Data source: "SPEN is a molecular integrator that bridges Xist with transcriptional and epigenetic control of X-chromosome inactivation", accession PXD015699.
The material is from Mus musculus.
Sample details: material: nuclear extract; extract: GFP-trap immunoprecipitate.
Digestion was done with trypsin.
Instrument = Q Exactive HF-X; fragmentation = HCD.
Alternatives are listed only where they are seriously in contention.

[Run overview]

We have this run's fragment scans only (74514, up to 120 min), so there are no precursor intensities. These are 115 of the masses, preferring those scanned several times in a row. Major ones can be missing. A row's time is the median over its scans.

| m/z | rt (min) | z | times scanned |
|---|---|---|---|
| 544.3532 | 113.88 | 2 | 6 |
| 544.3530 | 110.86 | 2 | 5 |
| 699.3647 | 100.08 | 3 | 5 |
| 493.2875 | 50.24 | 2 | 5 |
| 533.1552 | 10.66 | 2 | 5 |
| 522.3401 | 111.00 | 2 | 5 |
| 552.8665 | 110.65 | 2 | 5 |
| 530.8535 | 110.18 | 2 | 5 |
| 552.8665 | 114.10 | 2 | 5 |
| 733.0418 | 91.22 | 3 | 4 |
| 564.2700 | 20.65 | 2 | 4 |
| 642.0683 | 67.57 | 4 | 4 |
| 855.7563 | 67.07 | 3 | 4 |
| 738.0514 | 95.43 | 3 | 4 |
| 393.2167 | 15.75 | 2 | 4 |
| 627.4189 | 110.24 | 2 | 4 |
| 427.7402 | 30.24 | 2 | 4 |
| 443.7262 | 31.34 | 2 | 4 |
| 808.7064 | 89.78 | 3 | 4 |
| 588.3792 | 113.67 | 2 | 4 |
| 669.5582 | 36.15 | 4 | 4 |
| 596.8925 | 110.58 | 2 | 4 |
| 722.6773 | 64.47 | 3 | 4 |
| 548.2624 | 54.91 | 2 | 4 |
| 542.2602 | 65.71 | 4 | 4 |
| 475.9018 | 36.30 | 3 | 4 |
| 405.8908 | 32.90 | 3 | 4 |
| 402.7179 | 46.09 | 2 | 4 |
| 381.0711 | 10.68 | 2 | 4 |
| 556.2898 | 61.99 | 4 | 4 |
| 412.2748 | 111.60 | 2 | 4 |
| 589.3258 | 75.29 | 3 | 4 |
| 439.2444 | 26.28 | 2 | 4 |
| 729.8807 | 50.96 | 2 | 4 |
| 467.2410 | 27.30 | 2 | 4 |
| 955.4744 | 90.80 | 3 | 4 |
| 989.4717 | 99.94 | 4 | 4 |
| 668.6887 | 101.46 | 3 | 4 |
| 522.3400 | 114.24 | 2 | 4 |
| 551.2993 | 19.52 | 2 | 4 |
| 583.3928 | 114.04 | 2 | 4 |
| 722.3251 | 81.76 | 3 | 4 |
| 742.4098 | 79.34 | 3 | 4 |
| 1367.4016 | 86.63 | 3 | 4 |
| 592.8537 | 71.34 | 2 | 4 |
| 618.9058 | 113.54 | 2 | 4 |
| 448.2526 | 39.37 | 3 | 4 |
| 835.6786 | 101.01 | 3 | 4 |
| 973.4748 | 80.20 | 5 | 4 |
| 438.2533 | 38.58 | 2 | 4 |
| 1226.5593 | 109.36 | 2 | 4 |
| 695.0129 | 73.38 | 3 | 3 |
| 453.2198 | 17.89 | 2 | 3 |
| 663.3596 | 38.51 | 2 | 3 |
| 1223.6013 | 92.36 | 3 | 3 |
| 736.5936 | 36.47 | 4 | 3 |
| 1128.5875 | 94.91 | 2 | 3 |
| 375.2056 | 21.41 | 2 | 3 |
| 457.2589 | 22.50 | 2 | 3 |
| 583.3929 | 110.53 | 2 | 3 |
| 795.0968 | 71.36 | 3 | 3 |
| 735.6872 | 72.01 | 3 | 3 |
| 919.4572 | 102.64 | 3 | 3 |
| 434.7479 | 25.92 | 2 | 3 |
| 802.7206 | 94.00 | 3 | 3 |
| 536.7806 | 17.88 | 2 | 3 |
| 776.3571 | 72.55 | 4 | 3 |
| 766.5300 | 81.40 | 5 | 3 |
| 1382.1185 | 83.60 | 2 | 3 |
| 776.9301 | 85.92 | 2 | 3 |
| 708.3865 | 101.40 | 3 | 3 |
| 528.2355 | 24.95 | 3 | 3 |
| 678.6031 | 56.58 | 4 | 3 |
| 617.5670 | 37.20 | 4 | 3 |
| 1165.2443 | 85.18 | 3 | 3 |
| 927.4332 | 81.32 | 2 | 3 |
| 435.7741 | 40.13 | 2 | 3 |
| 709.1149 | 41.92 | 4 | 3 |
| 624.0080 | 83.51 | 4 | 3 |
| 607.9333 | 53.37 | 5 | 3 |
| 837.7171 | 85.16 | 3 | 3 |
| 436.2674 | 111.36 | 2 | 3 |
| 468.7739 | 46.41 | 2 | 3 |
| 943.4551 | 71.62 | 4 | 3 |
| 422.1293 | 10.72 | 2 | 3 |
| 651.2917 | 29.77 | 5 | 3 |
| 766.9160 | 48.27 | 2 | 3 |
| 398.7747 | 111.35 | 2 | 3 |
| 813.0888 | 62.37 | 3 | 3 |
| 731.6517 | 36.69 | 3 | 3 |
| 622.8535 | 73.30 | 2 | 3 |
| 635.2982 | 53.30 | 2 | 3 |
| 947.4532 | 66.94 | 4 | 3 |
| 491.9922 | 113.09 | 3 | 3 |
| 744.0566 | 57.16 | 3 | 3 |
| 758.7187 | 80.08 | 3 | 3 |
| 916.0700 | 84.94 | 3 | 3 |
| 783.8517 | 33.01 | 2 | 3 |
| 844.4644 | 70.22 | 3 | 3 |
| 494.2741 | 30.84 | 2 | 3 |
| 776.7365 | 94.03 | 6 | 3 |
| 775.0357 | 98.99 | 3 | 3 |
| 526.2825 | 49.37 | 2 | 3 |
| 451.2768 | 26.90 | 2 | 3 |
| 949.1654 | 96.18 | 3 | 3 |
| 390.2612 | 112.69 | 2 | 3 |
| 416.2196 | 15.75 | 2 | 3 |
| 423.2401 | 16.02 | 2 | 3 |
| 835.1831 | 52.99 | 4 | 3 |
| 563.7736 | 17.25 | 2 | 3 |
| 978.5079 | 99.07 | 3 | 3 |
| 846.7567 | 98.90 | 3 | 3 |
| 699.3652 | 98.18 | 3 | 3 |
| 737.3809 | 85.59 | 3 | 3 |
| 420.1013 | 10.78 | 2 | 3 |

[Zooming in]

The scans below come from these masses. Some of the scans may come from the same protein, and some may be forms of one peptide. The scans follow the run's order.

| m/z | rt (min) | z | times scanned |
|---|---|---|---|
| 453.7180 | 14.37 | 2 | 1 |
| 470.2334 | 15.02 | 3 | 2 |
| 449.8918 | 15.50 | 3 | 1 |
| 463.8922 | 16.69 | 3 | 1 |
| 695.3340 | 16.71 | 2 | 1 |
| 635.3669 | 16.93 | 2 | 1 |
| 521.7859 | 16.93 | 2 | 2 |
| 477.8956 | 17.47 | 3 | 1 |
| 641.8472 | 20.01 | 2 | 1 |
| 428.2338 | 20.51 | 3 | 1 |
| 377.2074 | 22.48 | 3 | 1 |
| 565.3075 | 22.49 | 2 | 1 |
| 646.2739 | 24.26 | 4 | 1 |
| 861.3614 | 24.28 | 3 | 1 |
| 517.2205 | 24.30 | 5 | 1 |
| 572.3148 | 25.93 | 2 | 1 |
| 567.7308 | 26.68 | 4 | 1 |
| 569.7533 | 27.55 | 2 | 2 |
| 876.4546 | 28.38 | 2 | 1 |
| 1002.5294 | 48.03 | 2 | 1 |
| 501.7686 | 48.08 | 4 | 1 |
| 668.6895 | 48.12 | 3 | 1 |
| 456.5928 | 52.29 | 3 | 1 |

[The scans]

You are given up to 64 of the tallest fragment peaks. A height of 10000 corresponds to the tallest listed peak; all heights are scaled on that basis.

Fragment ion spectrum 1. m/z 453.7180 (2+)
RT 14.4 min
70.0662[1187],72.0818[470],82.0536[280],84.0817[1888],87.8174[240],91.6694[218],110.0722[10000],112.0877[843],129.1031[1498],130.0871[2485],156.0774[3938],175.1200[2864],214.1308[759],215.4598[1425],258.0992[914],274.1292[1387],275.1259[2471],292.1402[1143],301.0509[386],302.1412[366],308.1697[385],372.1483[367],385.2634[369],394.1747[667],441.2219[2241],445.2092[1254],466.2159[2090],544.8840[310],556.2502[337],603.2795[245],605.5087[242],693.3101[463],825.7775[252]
Marked peaks:
mz,ion
110.07,H immonium
112.09,R-17 immonium
175.12,y(1)
214.13,b(2)
302.14,b(5)^2
441.22,y(3)
445.21,precursor-17^2
466.22,b(4)
556.25,y(4)
603.28,b(5)
693.31,y(5)
Sequence: GRHDHER - high, 99%
Protein: Zinc finger CCCH domain-containing protein 13 (Zc3h13, E9Q784)

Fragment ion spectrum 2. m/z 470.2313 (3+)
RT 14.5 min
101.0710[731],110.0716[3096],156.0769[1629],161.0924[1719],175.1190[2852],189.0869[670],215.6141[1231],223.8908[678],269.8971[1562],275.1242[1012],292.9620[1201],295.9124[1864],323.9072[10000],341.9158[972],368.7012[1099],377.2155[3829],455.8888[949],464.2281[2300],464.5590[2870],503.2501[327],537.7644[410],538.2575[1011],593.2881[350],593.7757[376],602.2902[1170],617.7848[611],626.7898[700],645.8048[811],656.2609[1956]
Marked peaks:
mz,ion
101.07,Q immonium
110.07,H immonium
161.09,a(2)
175.12,y(1)
189.09,b(2)
368.70,y(5)-17^2
377.22,y(5)^2
464.23,precursor-18^3
464.56,precursor-17^3
503.25,y(7)^2
537.76,y(8)-18^2
538.26,y(8)-17^2
602.29,y(9)-17^2
617.78,b(10)^2
645.80,y(10)-17^2
656.26,b(6)
Sequence: TSQSHDRRHER - fairly high, 90%
Protein: Zinc finger CCCH domain-containing protein 13 (Zc3h13, E9Q784)

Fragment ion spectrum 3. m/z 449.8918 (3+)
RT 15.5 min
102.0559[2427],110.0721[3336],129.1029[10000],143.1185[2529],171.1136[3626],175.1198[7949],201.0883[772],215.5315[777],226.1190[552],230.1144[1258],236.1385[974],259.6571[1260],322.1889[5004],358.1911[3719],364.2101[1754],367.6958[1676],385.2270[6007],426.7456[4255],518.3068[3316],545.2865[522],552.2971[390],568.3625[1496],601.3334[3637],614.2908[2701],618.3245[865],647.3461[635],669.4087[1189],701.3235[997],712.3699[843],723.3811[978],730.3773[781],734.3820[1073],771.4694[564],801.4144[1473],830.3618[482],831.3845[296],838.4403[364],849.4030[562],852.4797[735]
Marked peaks:
mz,ion
102.06,E immonium
175.12,y(1)
259.66,y(4)^2
367.70,y(6)^2
518.31,y(4)
614.29,b(5)
647.35,y(5)
701.32,b(6)
734.38,y(6)
830.36,b(7)
849.40,y(7)
Sequence: RQDVDSESQKR - high, 99%
Protein: Zinc finger CCCH domain-containing protein 13 (Zc3h13, E9Q784)

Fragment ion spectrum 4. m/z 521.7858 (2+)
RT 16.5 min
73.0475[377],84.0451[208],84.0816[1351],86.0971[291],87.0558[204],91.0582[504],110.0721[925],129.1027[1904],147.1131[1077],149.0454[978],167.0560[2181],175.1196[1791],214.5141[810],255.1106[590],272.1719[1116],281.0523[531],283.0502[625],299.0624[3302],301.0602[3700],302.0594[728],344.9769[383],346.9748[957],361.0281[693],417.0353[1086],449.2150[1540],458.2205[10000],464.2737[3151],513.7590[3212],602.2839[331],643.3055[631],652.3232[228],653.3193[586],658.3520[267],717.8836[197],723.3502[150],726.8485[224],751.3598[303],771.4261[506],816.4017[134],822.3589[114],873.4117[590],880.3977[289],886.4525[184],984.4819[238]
Marked peaks:
mz,ion
84.05,E-18 immonium
84.08,K-17 immonium
86.10,L/I immonium
175.12,y(1)
255.11,b(2)-17
272.17,y(2)
464.27,y(7)^2
643.31,b(5)
658.35,y(5)
Sequence: DRIEEKPR - high, 99%
Protein: Zinc finger CCCH domain-containing protein 13 (Zc3h13, E9Q784)

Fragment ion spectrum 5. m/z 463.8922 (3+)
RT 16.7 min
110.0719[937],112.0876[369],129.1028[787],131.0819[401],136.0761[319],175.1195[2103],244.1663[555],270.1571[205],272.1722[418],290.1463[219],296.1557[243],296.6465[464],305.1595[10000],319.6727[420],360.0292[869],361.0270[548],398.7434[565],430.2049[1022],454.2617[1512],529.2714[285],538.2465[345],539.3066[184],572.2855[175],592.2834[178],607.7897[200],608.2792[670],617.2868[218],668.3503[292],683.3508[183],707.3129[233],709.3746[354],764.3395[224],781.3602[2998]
Marked peaks:
mz,ion
110.07,H immonium
112.09,R-17 immonium
131.08,a(2)
136.08,Y immonium
175.12,y(1)
290.15,y(2)
296.16,y(4)-18^2
296.65,y(4)-17^2
305.16,y(4)^2
430.20,b(4)
529.27,b(5)
538.25,y(8)^2
592.28,y(4)-17
607.79,y(9)-17^2
608.28,b(10)^2
707.31,y(5)-17
764.34,b(7)-17
781.36,b(7)
Sequence: SARDVHDYRDR - high, 99%
Protein: Zinc finger CCCH domain-containing protein 13 (Zc3h13, E9Q784)

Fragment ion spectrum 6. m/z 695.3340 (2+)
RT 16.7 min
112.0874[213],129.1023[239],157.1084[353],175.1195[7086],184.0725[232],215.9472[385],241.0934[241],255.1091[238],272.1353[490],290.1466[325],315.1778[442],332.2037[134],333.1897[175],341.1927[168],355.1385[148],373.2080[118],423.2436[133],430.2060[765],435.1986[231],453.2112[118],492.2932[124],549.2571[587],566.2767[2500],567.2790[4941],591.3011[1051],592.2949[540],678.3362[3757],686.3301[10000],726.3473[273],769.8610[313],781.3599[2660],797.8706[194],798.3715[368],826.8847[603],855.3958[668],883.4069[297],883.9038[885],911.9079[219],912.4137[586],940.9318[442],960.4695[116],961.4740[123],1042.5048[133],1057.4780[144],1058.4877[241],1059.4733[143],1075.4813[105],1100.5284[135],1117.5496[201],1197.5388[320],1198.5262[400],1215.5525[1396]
Same neutral mass as scan 5, at another charge and at about the same time. Shared peaks include scan 5's b(4), b(7), y(1) and y(2).
Marked peaks:
mz,ion
112.09,R-17 immonium
157.11,y(1)-18
175.12,y(1)
272.14,y(2)-18
290.15,y(2)
315.18,b(3)
430.21,b(4)
435.20,DYR internal
591.30,y(4)-18
686.33,precursor-18^2
781.36,b(7)
960.47,y(7)
961.47,y(7) M+1
1057.48,y(8)-18
1100.53,b(9)
1197.54,b(10)-18
1198.53,b(10)-17
1215.55,b(10)
Sequence: SARDVHDYRDR - fairly high, 95%
Protein: Zinc finger CCCH domain-containing protein 13 (Zc3h13, E9Q784)

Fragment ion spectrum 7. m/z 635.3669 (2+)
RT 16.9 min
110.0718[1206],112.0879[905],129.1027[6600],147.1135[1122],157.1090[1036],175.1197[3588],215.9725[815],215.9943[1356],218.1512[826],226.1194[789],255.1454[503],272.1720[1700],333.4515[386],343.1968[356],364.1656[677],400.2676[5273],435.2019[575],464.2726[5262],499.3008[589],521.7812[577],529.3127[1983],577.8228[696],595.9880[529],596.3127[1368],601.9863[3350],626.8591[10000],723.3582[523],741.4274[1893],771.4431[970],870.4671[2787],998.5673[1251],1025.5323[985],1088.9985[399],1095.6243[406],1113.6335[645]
Compared with scan 4, this peptide measures about 227.16 Da heavier. The peaks in common include scan 4's y(1), y(2) and y(7)^2. Moved by the same mass: scan 4's b(5) to 870.47 (b(7) here).
Marked peaks:
mz,ion
112.09,R-17 immonium
157.11,y(1)-18
175.12,y(1)
255.15,y(2)-17
272.17,y(2)
343.20,b(3)
400.27,y(3)
464.27,y(7)^2
499.30,b(4)
521.78,y(8)^2
529.31,y(4)
626.86,precursor-17^2
741.43,b(6)
771.44,y(6)
870.47,b(7)
998.57,b(8)
1025.53,y(8)-17
1095.62,b(9)
Sequence: VKDRIEEKPR - high, 99%
Protein: Zinc finger CCCH domain-containing protein 13 (Zc3h13, E9Q784)

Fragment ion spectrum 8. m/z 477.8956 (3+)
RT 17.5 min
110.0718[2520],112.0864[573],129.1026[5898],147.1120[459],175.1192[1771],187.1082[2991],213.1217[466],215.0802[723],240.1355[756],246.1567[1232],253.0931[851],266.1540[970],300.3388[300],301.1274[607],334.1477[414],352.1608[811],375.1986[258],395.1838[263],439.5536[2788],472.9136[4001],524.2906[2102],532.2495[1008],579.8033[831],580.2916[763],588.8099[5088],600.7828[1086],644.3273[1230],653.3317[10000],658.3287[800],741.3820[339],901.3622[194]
Marked peaks:
mz,ion
110.07,H immonium
112.09,R-17 immonium
175.12,y(1)
187.11,a(2)
246.16,y(2)
266.15,y(4)^2
334.15,b(3)-18
352.16,b(3)
375.20,y(3)
439.55,y(10)^3
532.25,y(8)-17^2
600.78,y(9)-17^2
Sequence: DVHDYRDREAR - high, 99%
Protein: Zinc finger CCCH domain-containing protein 13 (Zc3h13, E9Q784)

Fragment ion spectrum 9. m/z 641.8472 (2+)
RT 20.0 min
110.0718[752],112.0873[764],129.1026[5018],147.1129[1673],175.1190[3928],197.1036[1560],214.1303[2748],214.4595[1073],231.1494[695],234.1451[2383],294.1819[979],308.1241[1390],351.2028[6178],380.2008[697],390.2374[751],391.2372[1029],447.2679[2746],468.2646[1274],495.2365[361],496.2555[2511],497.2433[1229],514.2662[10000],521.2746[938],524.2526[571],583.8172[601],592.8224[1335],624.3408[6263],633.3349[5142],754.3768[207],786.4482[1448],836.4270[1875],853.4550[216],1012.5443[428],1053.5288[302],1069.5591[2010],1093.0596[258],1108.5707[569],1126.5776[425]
Marked peaks:
mz,ion
112.09,R-17 immonium
175.12,y(1)
197.10,b(2)-17
214.13,b(2)
447.27,y(4)
497.24,b(5)
633.33,precursor-17^2
786.45,y(7)
836.43,b(8)
1012.54,y(9)
1069.56,y(10)
1108.57,b(11)
Sequence: GRGPELPEKGSR - fairly high, 90%
Protein: Zinc finger CCCH domain-containing protein 13 (Zc3h13, E9Q784)

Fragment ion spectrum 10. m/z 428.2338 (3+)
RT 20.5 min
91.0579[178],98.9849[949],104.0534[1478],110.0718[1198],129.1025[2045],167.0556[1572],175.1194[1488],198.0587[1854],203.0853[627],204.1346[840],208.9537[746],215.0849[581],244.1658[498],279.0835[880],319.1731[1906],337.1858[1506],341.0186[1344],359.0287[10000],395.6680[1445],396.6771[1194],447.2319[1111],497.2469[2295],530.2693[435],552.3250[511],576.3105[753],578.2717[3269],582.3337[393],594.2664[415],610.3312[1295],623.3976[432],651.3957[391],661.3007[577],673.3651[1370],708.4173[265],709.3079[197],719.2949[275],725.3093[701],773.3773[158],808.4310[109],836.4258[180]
The same neutral mass as scan 9, in a different charge state. Recurring here: scan 9's b(5), b(8) and y(1).
Marked peaks:
mz,ion
175.12,y(1)
319.17,y(3)
337.19,y(6)^2
497.25,b(5)
576.31,y(5)
582.33,a(6)
610.33,b(6)
673.37,y(6)
808.43,a(8)
836.43,b(8)
Sequence: GRGPELPEKGSR - high, 99%
Protein: Zinc finger CCCH domain-containing protein 13 (Zc3h13, E9Q784)

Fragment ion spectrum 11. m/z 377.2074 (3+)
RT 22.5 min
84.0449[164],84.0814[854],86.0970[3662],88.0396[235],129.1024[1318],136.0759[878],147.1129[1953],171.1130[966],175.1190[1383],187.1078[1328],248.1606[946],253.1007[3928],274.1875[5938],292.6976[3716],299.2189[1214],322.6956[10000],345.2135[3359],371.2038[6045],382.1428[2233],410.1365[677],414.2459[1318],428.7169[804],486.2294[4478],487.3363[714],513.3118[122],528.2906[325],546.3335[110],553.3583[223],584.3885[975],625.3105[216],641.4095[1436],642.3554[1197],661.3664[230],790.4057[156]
Marked peaks:
mz,ion
88.04,a(1)
175.12,y(1)
187.11,a(2)
274.19,y(2)
322.70,y(5)^2
371.20,b(3)
428.72,b(7)^2
486.23,b(4)
528.29,y(4)-17
Sequence: DVRDVRDVR - fairly high, 95%
Protein: Zinc finger CCCH domain-containing protein 13 (Zc3h13, E9Q784)

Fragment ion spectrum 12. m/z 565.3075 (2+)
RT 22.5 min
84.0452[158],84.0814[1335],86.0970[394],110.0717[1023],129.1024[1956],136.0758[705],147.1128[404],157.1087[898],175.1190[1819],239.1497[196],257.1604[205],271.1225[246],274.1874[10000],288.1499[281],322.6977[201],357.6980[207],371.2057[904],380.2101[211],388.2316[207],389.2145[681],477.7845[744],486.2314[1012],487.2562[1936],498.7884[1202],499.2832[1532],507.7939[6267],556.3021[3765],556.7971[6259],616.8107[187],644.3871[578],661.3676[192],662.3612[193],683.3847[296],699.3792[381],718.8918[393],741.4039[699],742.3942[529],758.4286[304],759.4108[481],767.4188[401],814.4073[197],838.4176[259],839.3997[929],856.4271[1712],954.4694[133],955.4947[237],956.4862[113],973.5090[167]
Same neutral mass as scan 11, in a different charge state and at about the same time. Shared peaks include scan 11's b(3), b(4), y(1), y(2) and y(5)^2.
Marked peaks:
mz,ion
157.11,y(1)-18
175.12,y(1)
257.16,y(2)-17
274.19,y(2)
322.70,y(5)^2
371.21,b(3)
380.21,y(6)^2
389.21,y(3)
486.23,b(4)
498.79,y(8)-18^2
499.28,y(8)-17^2
507.79,y(8)^2
556.30,precursor-18^2
556.80,precursor-17^2
644.39,y(5)
741.40,b(6)
759.41,y(6)
838.42,b(7)-18
839.40,b(7)-17
856.43,b(7)
955.49,b(8)
Sequence: DVRDVRDVR - high, 99%
Protein: Zinc finger CCCH domain-containing protein 13 (Zc3h13, E9Q784)

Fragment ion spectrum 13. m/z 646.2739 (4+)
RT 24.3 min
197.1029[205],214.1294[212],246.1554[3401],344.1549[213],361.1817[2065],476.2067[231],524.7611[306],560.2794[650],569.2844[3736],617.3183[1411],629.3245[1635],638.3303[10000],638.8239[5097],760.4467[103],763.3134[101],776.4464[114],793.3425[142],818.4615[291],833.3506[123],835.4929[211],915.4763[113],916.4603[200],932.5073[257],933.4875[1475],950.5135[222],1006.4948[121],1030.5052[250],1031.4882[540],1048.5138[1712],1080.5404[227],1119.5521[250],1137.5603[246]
Marked peaks:
mz,ion
569.28,b(6)-18
763.31,y(13)^2
793.34,y(6)
833.35,b(8)
Sequence: GTRGSQMDSHSSGSNYHDSWETR - low, 60%
Protein: Zinc finger CCCH domain-containing protein 13 (Zc3h13, E9Q784), if the peptide is right

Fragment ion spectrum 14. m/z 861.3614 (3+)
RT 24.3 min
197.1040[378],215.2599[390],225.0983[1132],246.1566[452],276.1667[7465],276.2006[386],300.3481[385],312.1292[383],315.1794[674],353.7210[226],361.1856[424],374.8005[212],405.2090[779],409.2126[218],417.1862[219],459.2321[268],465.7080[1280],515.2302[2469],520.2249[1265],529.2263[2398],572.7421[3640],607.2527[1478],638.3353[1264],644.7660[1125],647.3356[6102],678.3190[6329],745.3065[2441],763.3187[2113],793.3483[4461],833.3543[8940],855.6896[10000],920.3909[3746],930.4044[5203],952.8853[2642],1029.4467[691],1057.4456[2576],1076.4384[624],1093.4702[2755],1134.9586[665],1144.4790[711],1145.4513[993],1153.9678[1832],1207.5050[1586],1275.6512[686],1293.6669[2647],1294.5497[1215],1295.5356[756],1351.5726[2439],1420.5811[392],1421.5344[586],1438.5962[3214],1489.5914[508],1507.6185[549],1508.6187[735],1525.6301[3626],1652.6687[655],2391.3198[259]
Marked peaks:
mz,ion
197.10,SH-28 internal
225.10,SH internal
276.17,y(2)
312.13,SHS internal
315.18,b(3)
405.21,y(3)
417.19,b(8)^2
459.23,b(5)
465.71,y(7)^2
520.22,b(10)-18^2
529.23,b(10)^2
572.74,b(11)^2
607.25,b(12)-18^2
644.77,b(13)^2
678.32,y(5)
745.31,b(15)^2
763.32,y(13)^2
793.35,y(6)
833.35,b(8)
855.69,precursor-17^3
920.39,b(9)
930.40,y(7)
952.89,b(18)^2
1029.45,a(10)
1057.45,b(10)
1076.44,y(8)-17
1093.47,y(8)
1144.48,b(11)
1145.45,b(21)-17^2
1153.97,b(21)^2
1207.51,y(9)
1294.55,y(10)
1351.57,y(11)
1420.58,y(12)-18
1438.60,y(12)
1489.59,b(15)
1507.62,y(13)-18
1508.62,y(13)-17
1525.63,y(13)
1652.67,b(16)
Sequence: GTRGSQMDSHSSGSNYHDSWETR - high, 99%
Protein: Zinc finger CCCH domain-containing protein 13 (Zc3h13, E9Q784)

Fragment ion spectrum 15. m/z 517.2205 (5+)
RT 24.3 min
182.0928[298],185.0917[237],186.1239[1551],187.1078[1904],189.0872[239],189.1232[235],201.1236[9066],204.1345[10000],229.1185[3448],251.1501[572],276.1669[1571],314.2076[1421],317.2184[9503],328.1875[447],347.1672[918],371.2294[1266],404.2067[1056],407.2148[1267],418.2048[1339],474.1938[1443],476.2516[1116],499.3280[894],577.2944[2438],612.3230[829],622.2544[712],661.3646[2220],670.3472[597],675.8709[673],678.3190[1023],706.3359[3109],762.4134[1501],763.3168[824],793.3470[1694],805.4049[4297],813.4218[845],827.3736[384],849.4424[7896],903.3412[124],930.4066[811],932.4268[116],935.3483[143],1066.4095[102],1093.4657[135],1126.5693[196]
The same neutral mass as scan 14, in a different charge state and at about the same time. Recurring here: scan 14's y(2), y(5), y(6), y(7), y(8) and y(13)^2.
Marked peaks:
mz,ion
276.17,y(2)
622.25,y(16)^3
678.32,y(5)
763.32,y(13)^2
793.35,y(6)
930.41,y(7)
1093.47,y(8)
Sequence: GTRGSQMDSHSSGSNYHDSWETR - fairly high, 90%
Protein: Zinc finger CCCH domain-containing protein 13 (Zc3h13, E9Q784)

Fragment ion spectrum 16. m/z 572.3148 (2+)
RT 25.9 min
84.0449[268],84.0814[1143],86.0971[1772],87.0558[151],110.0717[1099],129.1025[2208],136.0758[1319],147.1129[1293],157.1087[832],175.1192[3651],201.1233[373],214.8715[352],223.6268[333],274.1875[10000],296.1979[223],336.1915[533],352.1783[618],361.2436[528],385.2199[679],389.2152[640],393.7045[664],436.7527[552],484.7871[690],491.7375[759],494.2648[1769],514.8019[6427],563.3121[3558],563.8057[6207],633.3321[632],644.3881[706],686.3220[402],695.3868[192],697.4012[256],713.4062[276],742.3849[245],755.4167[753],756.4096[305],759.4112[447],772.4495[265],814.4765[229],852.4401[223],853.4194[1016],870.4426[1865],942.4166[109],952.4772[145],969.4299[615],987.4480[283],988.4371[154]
Marked peaks:
mz,ion
86.10,L/I immonium
157.11,y(1)-18
175.12,y(1)
201.12,a(2)
274.19,y(2)
385.22,b(3)
389.22,y(3)
514.80,y(8)^2
563.31,precursor-18^2
563.81,precursor-17^2
644.39,y(5)
742.38,y(6)-17
755.42,b(6)
759.41,y(6)
852.44,b(7)-18
853.42,b(7)-17
870.44,b(7)
952.48,b(8)-17
Sequence: DIRDVRDVR - high, 99%
Protein: Zinc finger CCCH domain-containing protein 13 (Zc3h13, E9Q784)

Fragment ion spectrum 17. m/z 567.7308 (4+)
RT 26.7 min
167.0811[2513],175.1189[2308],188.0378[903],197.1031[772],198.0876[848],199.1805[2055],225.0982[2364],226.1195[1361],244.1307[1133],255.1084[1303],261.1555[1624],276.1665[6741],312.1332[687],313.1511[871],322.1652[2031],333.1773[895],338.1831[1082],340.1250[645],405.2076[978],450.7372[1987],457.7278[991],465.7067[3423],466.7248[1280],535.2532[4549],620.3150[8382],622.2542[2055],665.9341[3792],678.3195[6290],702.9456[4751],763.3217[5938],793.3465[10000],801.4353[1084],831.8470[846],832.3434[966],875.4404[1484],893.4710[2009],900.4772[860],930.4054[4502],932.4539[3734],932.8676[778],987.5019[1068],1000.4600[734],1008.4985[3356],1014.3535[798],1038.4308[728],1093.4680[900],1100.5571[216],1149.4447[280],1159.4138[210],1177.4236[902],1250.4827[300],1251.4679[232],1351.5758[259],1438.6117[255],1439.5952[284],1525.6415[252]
Compared with scan 14, the neutral mass is about 314.17 Da lighter. The peaks in common include that scan's y(5), y(6), y(7), y(7)^2, y(8), y(11), y(13) and y(13)^2.
Marked peaks:
mz,ion
175.12,y(1)
197.10,SH-28 internal
225.10,SH internal
255.11,b(3)-18
276.17,y(2)
340.13,DSH internal
405.21,y(3)
465.71,y(7)^2
622.25,y(16)^3
665.93,y(17)^3
678.32,y(5)
763.32,y(13)^2
793.35,y(6)
831.85,y(14)^2
832.34,y(14)^2 M+1
930.41,y(7)
1093.47,y(8)
1351.58,y(11)
1525.64,y(13)
Sequence: GSQMDSHSSGSNYHDSWETR - high, 99%
Protein: Zinc finger CCCH domain-containing protein 13 (Zc3h13, E9Q784)

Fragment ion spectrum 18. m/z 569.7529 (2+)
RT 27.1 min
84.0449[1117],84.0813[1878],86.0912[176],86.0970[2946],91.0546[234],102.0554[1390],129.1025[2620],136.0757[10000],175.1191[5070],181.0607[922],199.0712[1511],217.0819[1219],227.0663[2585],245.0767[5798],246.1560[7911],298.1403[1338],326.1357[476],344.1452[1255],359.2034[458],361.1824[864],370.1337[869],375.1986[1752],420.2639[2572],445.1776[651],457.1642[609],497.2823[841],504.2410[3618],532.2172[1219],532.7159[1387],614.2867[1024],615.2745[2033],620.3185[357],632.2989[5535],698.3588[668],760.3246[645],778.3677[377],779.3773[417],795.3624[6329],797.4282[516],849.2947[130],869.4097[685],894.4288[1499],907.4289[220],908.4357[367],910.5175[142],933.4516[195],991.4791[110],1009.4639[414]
Marked peaks:
mz,ion
84.04,E-18 immonium
102.06,a(1)
136.08,Y immonium
175.12,y(1)
217.08,a(2)
227.07,b(2)-18
245.08,b(2)
246.16,y(2)
326.14,b(3)-18
344.15,b(3)
375.20,y(3)
504.24,y(4)
614.29,y(5)-18
615.27,y(5)-17
632.30,y(5)
795.36,y(6)
894.43,y(7)
1009.46,y(8)
Sequence: EDVYQEEAR - high, 99%
Protein: Zinc finger CCCH domain-containing protein 13 (Zc3h13, E9Q784)

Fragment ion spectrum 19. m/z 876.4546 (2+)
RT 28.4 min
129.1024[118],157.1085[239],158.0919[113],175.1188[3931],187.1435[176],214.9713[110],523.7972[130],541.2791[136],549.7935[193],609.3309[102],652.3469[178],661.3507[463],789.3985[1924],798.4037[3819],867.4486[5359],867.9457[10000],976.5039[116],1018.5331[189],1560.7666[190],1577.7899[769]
Marked peaks:
mz,ion
157.11,y(1)-18
158.09,y(1)-17
175.12,y(1)
187.14,a(2)
523.80,y(8)^2
652.35,y(11)-18^2
661.35,y(11)^2
789.40,b(14)^2
867.45,precursor-18^2
867.95,precursor-17^2
1018.53,b(9)
1560.77,b(14)-17
1577.79,b(14)
Sequence: TISESTSRRPSVFER - fairly high, 90%
Protein: Zinc finger CCCH domain-containing protein 13 (Zc3h13, E9Q784)

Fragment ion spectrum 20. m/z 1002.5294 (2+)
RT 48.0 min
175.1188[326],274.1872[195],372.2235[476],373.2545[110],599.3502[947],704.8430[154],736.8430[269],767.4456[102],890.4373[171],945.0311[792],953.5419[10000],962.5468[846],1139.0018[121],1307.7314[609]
Marked peaks:
mz,ion
175.12,y(1)
274.19,y(2)
373.25,y(3)
599.35,y(5)
767.45,y(7)-98
953.54,precursor-98^2
1307.73,b(11)-98
Sequence: REEIIIQKEVS[Phospho]PEVVR - fairly high, 85%
Protein: Zinc finger CCCH domain-containing protein 13 (Zc3h13, E9Q784)

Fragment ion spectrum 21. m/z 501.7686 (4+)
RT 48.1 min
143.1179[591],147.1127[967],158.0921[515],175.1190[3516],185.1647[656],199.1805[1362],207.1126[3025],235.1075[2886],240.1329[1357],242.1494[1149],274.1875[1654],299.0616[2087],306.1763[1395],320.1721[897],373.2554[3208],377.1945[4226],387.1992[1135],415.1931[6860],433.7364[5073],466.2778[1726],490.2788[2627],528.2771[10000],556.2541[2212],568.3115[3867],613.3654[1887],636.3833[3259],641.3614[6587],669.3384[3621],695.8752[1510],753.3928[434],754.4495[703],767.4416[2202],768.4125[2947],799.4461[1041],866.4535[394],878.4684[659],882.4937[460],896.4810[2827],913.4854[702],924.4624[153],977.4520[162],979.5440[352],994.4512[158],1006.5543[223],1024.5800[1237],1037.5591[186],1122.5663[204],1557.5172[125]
Same neutral mass as scan 20, in a different charge state and at about the same time. The peaks in common include scan 20's y(1), y(2) and y(3).
Marked peaks:
mz,ion
158.09,y(1)-17
175.12,y(1)
242.15,IQ internal
274.19,y(2)
373.26,y(3)
387.20,a(3)
415.19,b(3)
528.28,b(4)
613.37,a(5)
641.36,b(5)
754.45,b(6)
767.44,y(7)-98
896.48,y(8)-98
994.45,y(8)
1024.58,y(9)-98
Sequence: REEIIIQKEVS[Phospho]PEVVR - fairly high, 90%
Protein: Zinc finger CCCH domain-containing protein 13 (Zc3h13, E9Q784)

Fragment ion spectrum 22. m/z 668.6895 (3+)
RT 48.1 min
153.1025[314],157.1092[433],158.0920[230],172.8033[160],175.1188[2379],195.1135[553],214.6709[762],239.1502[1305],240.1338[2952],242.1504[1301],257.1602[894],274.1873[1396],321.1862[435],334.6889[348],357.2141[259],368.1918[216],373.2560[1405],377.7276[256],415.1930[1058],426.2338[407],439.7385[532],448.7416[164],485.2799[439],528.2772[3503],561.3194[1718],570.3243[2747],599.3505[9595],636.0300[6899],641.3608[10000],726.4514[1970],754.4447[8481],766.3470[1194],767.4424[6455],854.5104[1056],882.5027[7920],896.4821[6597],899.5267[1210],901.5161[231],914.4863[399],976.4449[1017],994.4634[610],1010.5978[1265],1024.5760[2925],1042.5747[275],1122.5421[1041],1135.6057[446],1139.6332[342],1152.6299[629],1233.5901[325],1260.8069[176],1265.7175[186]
Same neutral mass as scan 21, in a different charge state and at about the same time. Shared peaks include that scan's b(3), b(4), b(5), b(6), y(1), y(2), y(3) and y(8).
Marked peaks:
mz,ion
157.11,y(1)-18
158.09,y(1)-17
175.12,y(1)
242.15,IQ internal
257.16,y(2)-17
274.19,y(2)
321.19,b(5)^2
334.69,y(6)-98^2
357.21,KEV internal
373.26,y(3)
377.73,b(6)^2
415.19,b(3)
448.74,y(8)-98^2
528.28,b(4)
561.32,b(9)-18^2
570.32,b(9)^2
599.35,y(5)
636.03,precursor-98^3
641.36,b(5)
726.45,a(6)
754.44,b(6)
766.35,y(6)
767.44,y(7)-98
854.51,a(7)
882.50,b(7)
896.48,y(8)-98
976.44,y(8)-18
994.46,y(8)
1010.60,b(8)
1024.58,y(9)-98
1139.63,b(9)
1152.63,y(10)-98
1233.59,y(10)-17
1265.72,y(11)-98
Sequence: REEIIIQKEVS[Phospho]PEVVR - high, 99%
Protein: Zinc finger CCCH domain-containing protein 13 (Zc3h13, E9Q784)

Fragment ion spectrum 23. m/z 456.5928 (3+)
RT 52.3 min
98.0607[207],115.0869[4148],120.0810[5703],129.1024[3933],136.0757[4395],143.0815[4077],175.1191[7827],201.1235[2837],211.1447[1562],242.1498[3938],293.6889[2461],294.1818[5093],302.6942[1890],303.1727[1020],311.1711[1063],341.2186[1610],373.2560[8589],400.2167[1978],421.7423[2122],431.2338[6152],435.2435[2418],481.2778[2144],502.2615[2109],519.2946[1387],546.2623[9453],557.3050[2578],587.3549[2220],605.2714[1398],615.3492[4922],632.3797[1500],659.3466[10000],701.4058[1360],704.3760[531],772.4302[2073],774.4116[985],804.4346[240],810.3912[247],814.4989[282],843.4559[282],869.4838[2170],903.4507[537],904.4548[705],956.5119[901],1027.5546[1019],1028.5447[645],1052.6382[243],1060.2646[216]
Marked peaks:
mz,ion
115.09,a(2)
143.08,b(2)
175.12,y(1)
211.14,PL internal
242.15,b(3)
341.22,b(4)
431.23,y(3)
435.24,y(7)^2
481.28,b(6)-18
546.26,y(4)
659.35,y(5)
772.43,y(6)
869.48,y(7)
956.51,y(8)
1027.55,y(9)
Sequence: AAVVASPLLDQQR - high, 99%
Protein: Zinc finger CCCH domain-containing protein 13 (Zc3h13, E9Q784)

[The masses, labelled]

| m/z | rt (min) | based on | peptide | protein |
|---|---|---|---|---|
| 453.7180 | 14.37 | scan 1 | GRHDHER | Zc3h13 |
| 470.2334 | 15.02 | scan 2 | TSQSHDRRHER | Zc3h13 |
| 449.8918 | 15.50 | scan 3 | RQDVDSESQKR | Zc3h13 |
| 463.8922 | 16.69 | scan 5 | SARDVHDYRDR | Zc3h13 |
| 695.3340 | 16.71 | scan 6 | SARDVHDYRDR | Zc3h13 |
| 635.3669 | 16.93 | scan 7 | VKDRIEEKPR | Zc3h13 |
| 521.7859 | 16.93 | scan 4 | DRIEEKPR | Zc3h13 |
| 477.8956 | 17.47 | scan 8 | DVHDYRDREAR | Zc3h13 |
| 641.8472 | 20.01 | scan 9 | GRGPELPEKGSR | Zc3h13 |
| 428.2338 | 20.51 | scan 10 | GRGPELPEKGSR | Zc3h13 |
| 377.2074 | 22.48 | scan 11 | DVRDVRDVR | Zc3h13 |
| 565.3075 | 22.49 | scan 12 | DVRDVRDVR | Zc3h13 |
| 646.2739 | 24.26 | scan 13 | GTRGSQMDSHSSGSNYHDSWETR (uncertain) | Zc3h13, if the peptide is right |
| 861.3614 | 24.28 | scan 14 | GTRGSQMDSHSSGSNYHDSWETR | Zc3h13 |
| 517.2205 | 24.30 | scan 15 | GTRGSQMDSHSSGSNYHDSWETR | Zc3h13 |
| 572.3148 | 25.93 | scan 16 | DIRDVRDVR | Zc3h13 |
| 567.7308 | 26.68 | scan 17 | GSQMDSHSSGSNYHDSWETR | Zc3h13 |
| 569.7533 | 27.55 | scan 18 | EDVYQEEAR | Zc3h13 |
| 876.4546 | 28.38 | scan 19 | TISESTSRRPSVFER | Zc3h13 |
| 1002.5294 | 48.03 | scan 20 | REEIIIQKEVS[Phospho]PEVVR | Zc3h13 |
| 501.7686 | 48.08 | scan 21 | REEIIIQKEVS[Phospho]PEVVR | Zc3h13 |
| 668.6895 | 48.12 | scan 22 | REEIIIQKEVS[Phospho]PEVVR | Zc3h13 |
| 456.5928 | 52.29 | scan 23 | AAVVASPLLDQQR | Zc3h13 |

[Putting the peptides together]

- Scans 1, 2, 3, 4, 5, 6, 7, 8, 9, 10, 11, 12, 14, 15, 16, 17, 18, 19, 20, 21, 22 and 23: 16 peptides of Zinc finger CCCH domain-containing protein 13 (Zc3h13, E9Q784). These scans cover residues 15-29, 93-103, 188-203, 237-249, 286-295, 398-415, 490-503, 524-535, 580-588 and 626-660 of its 1729 residues. Scan 13 may belong here too.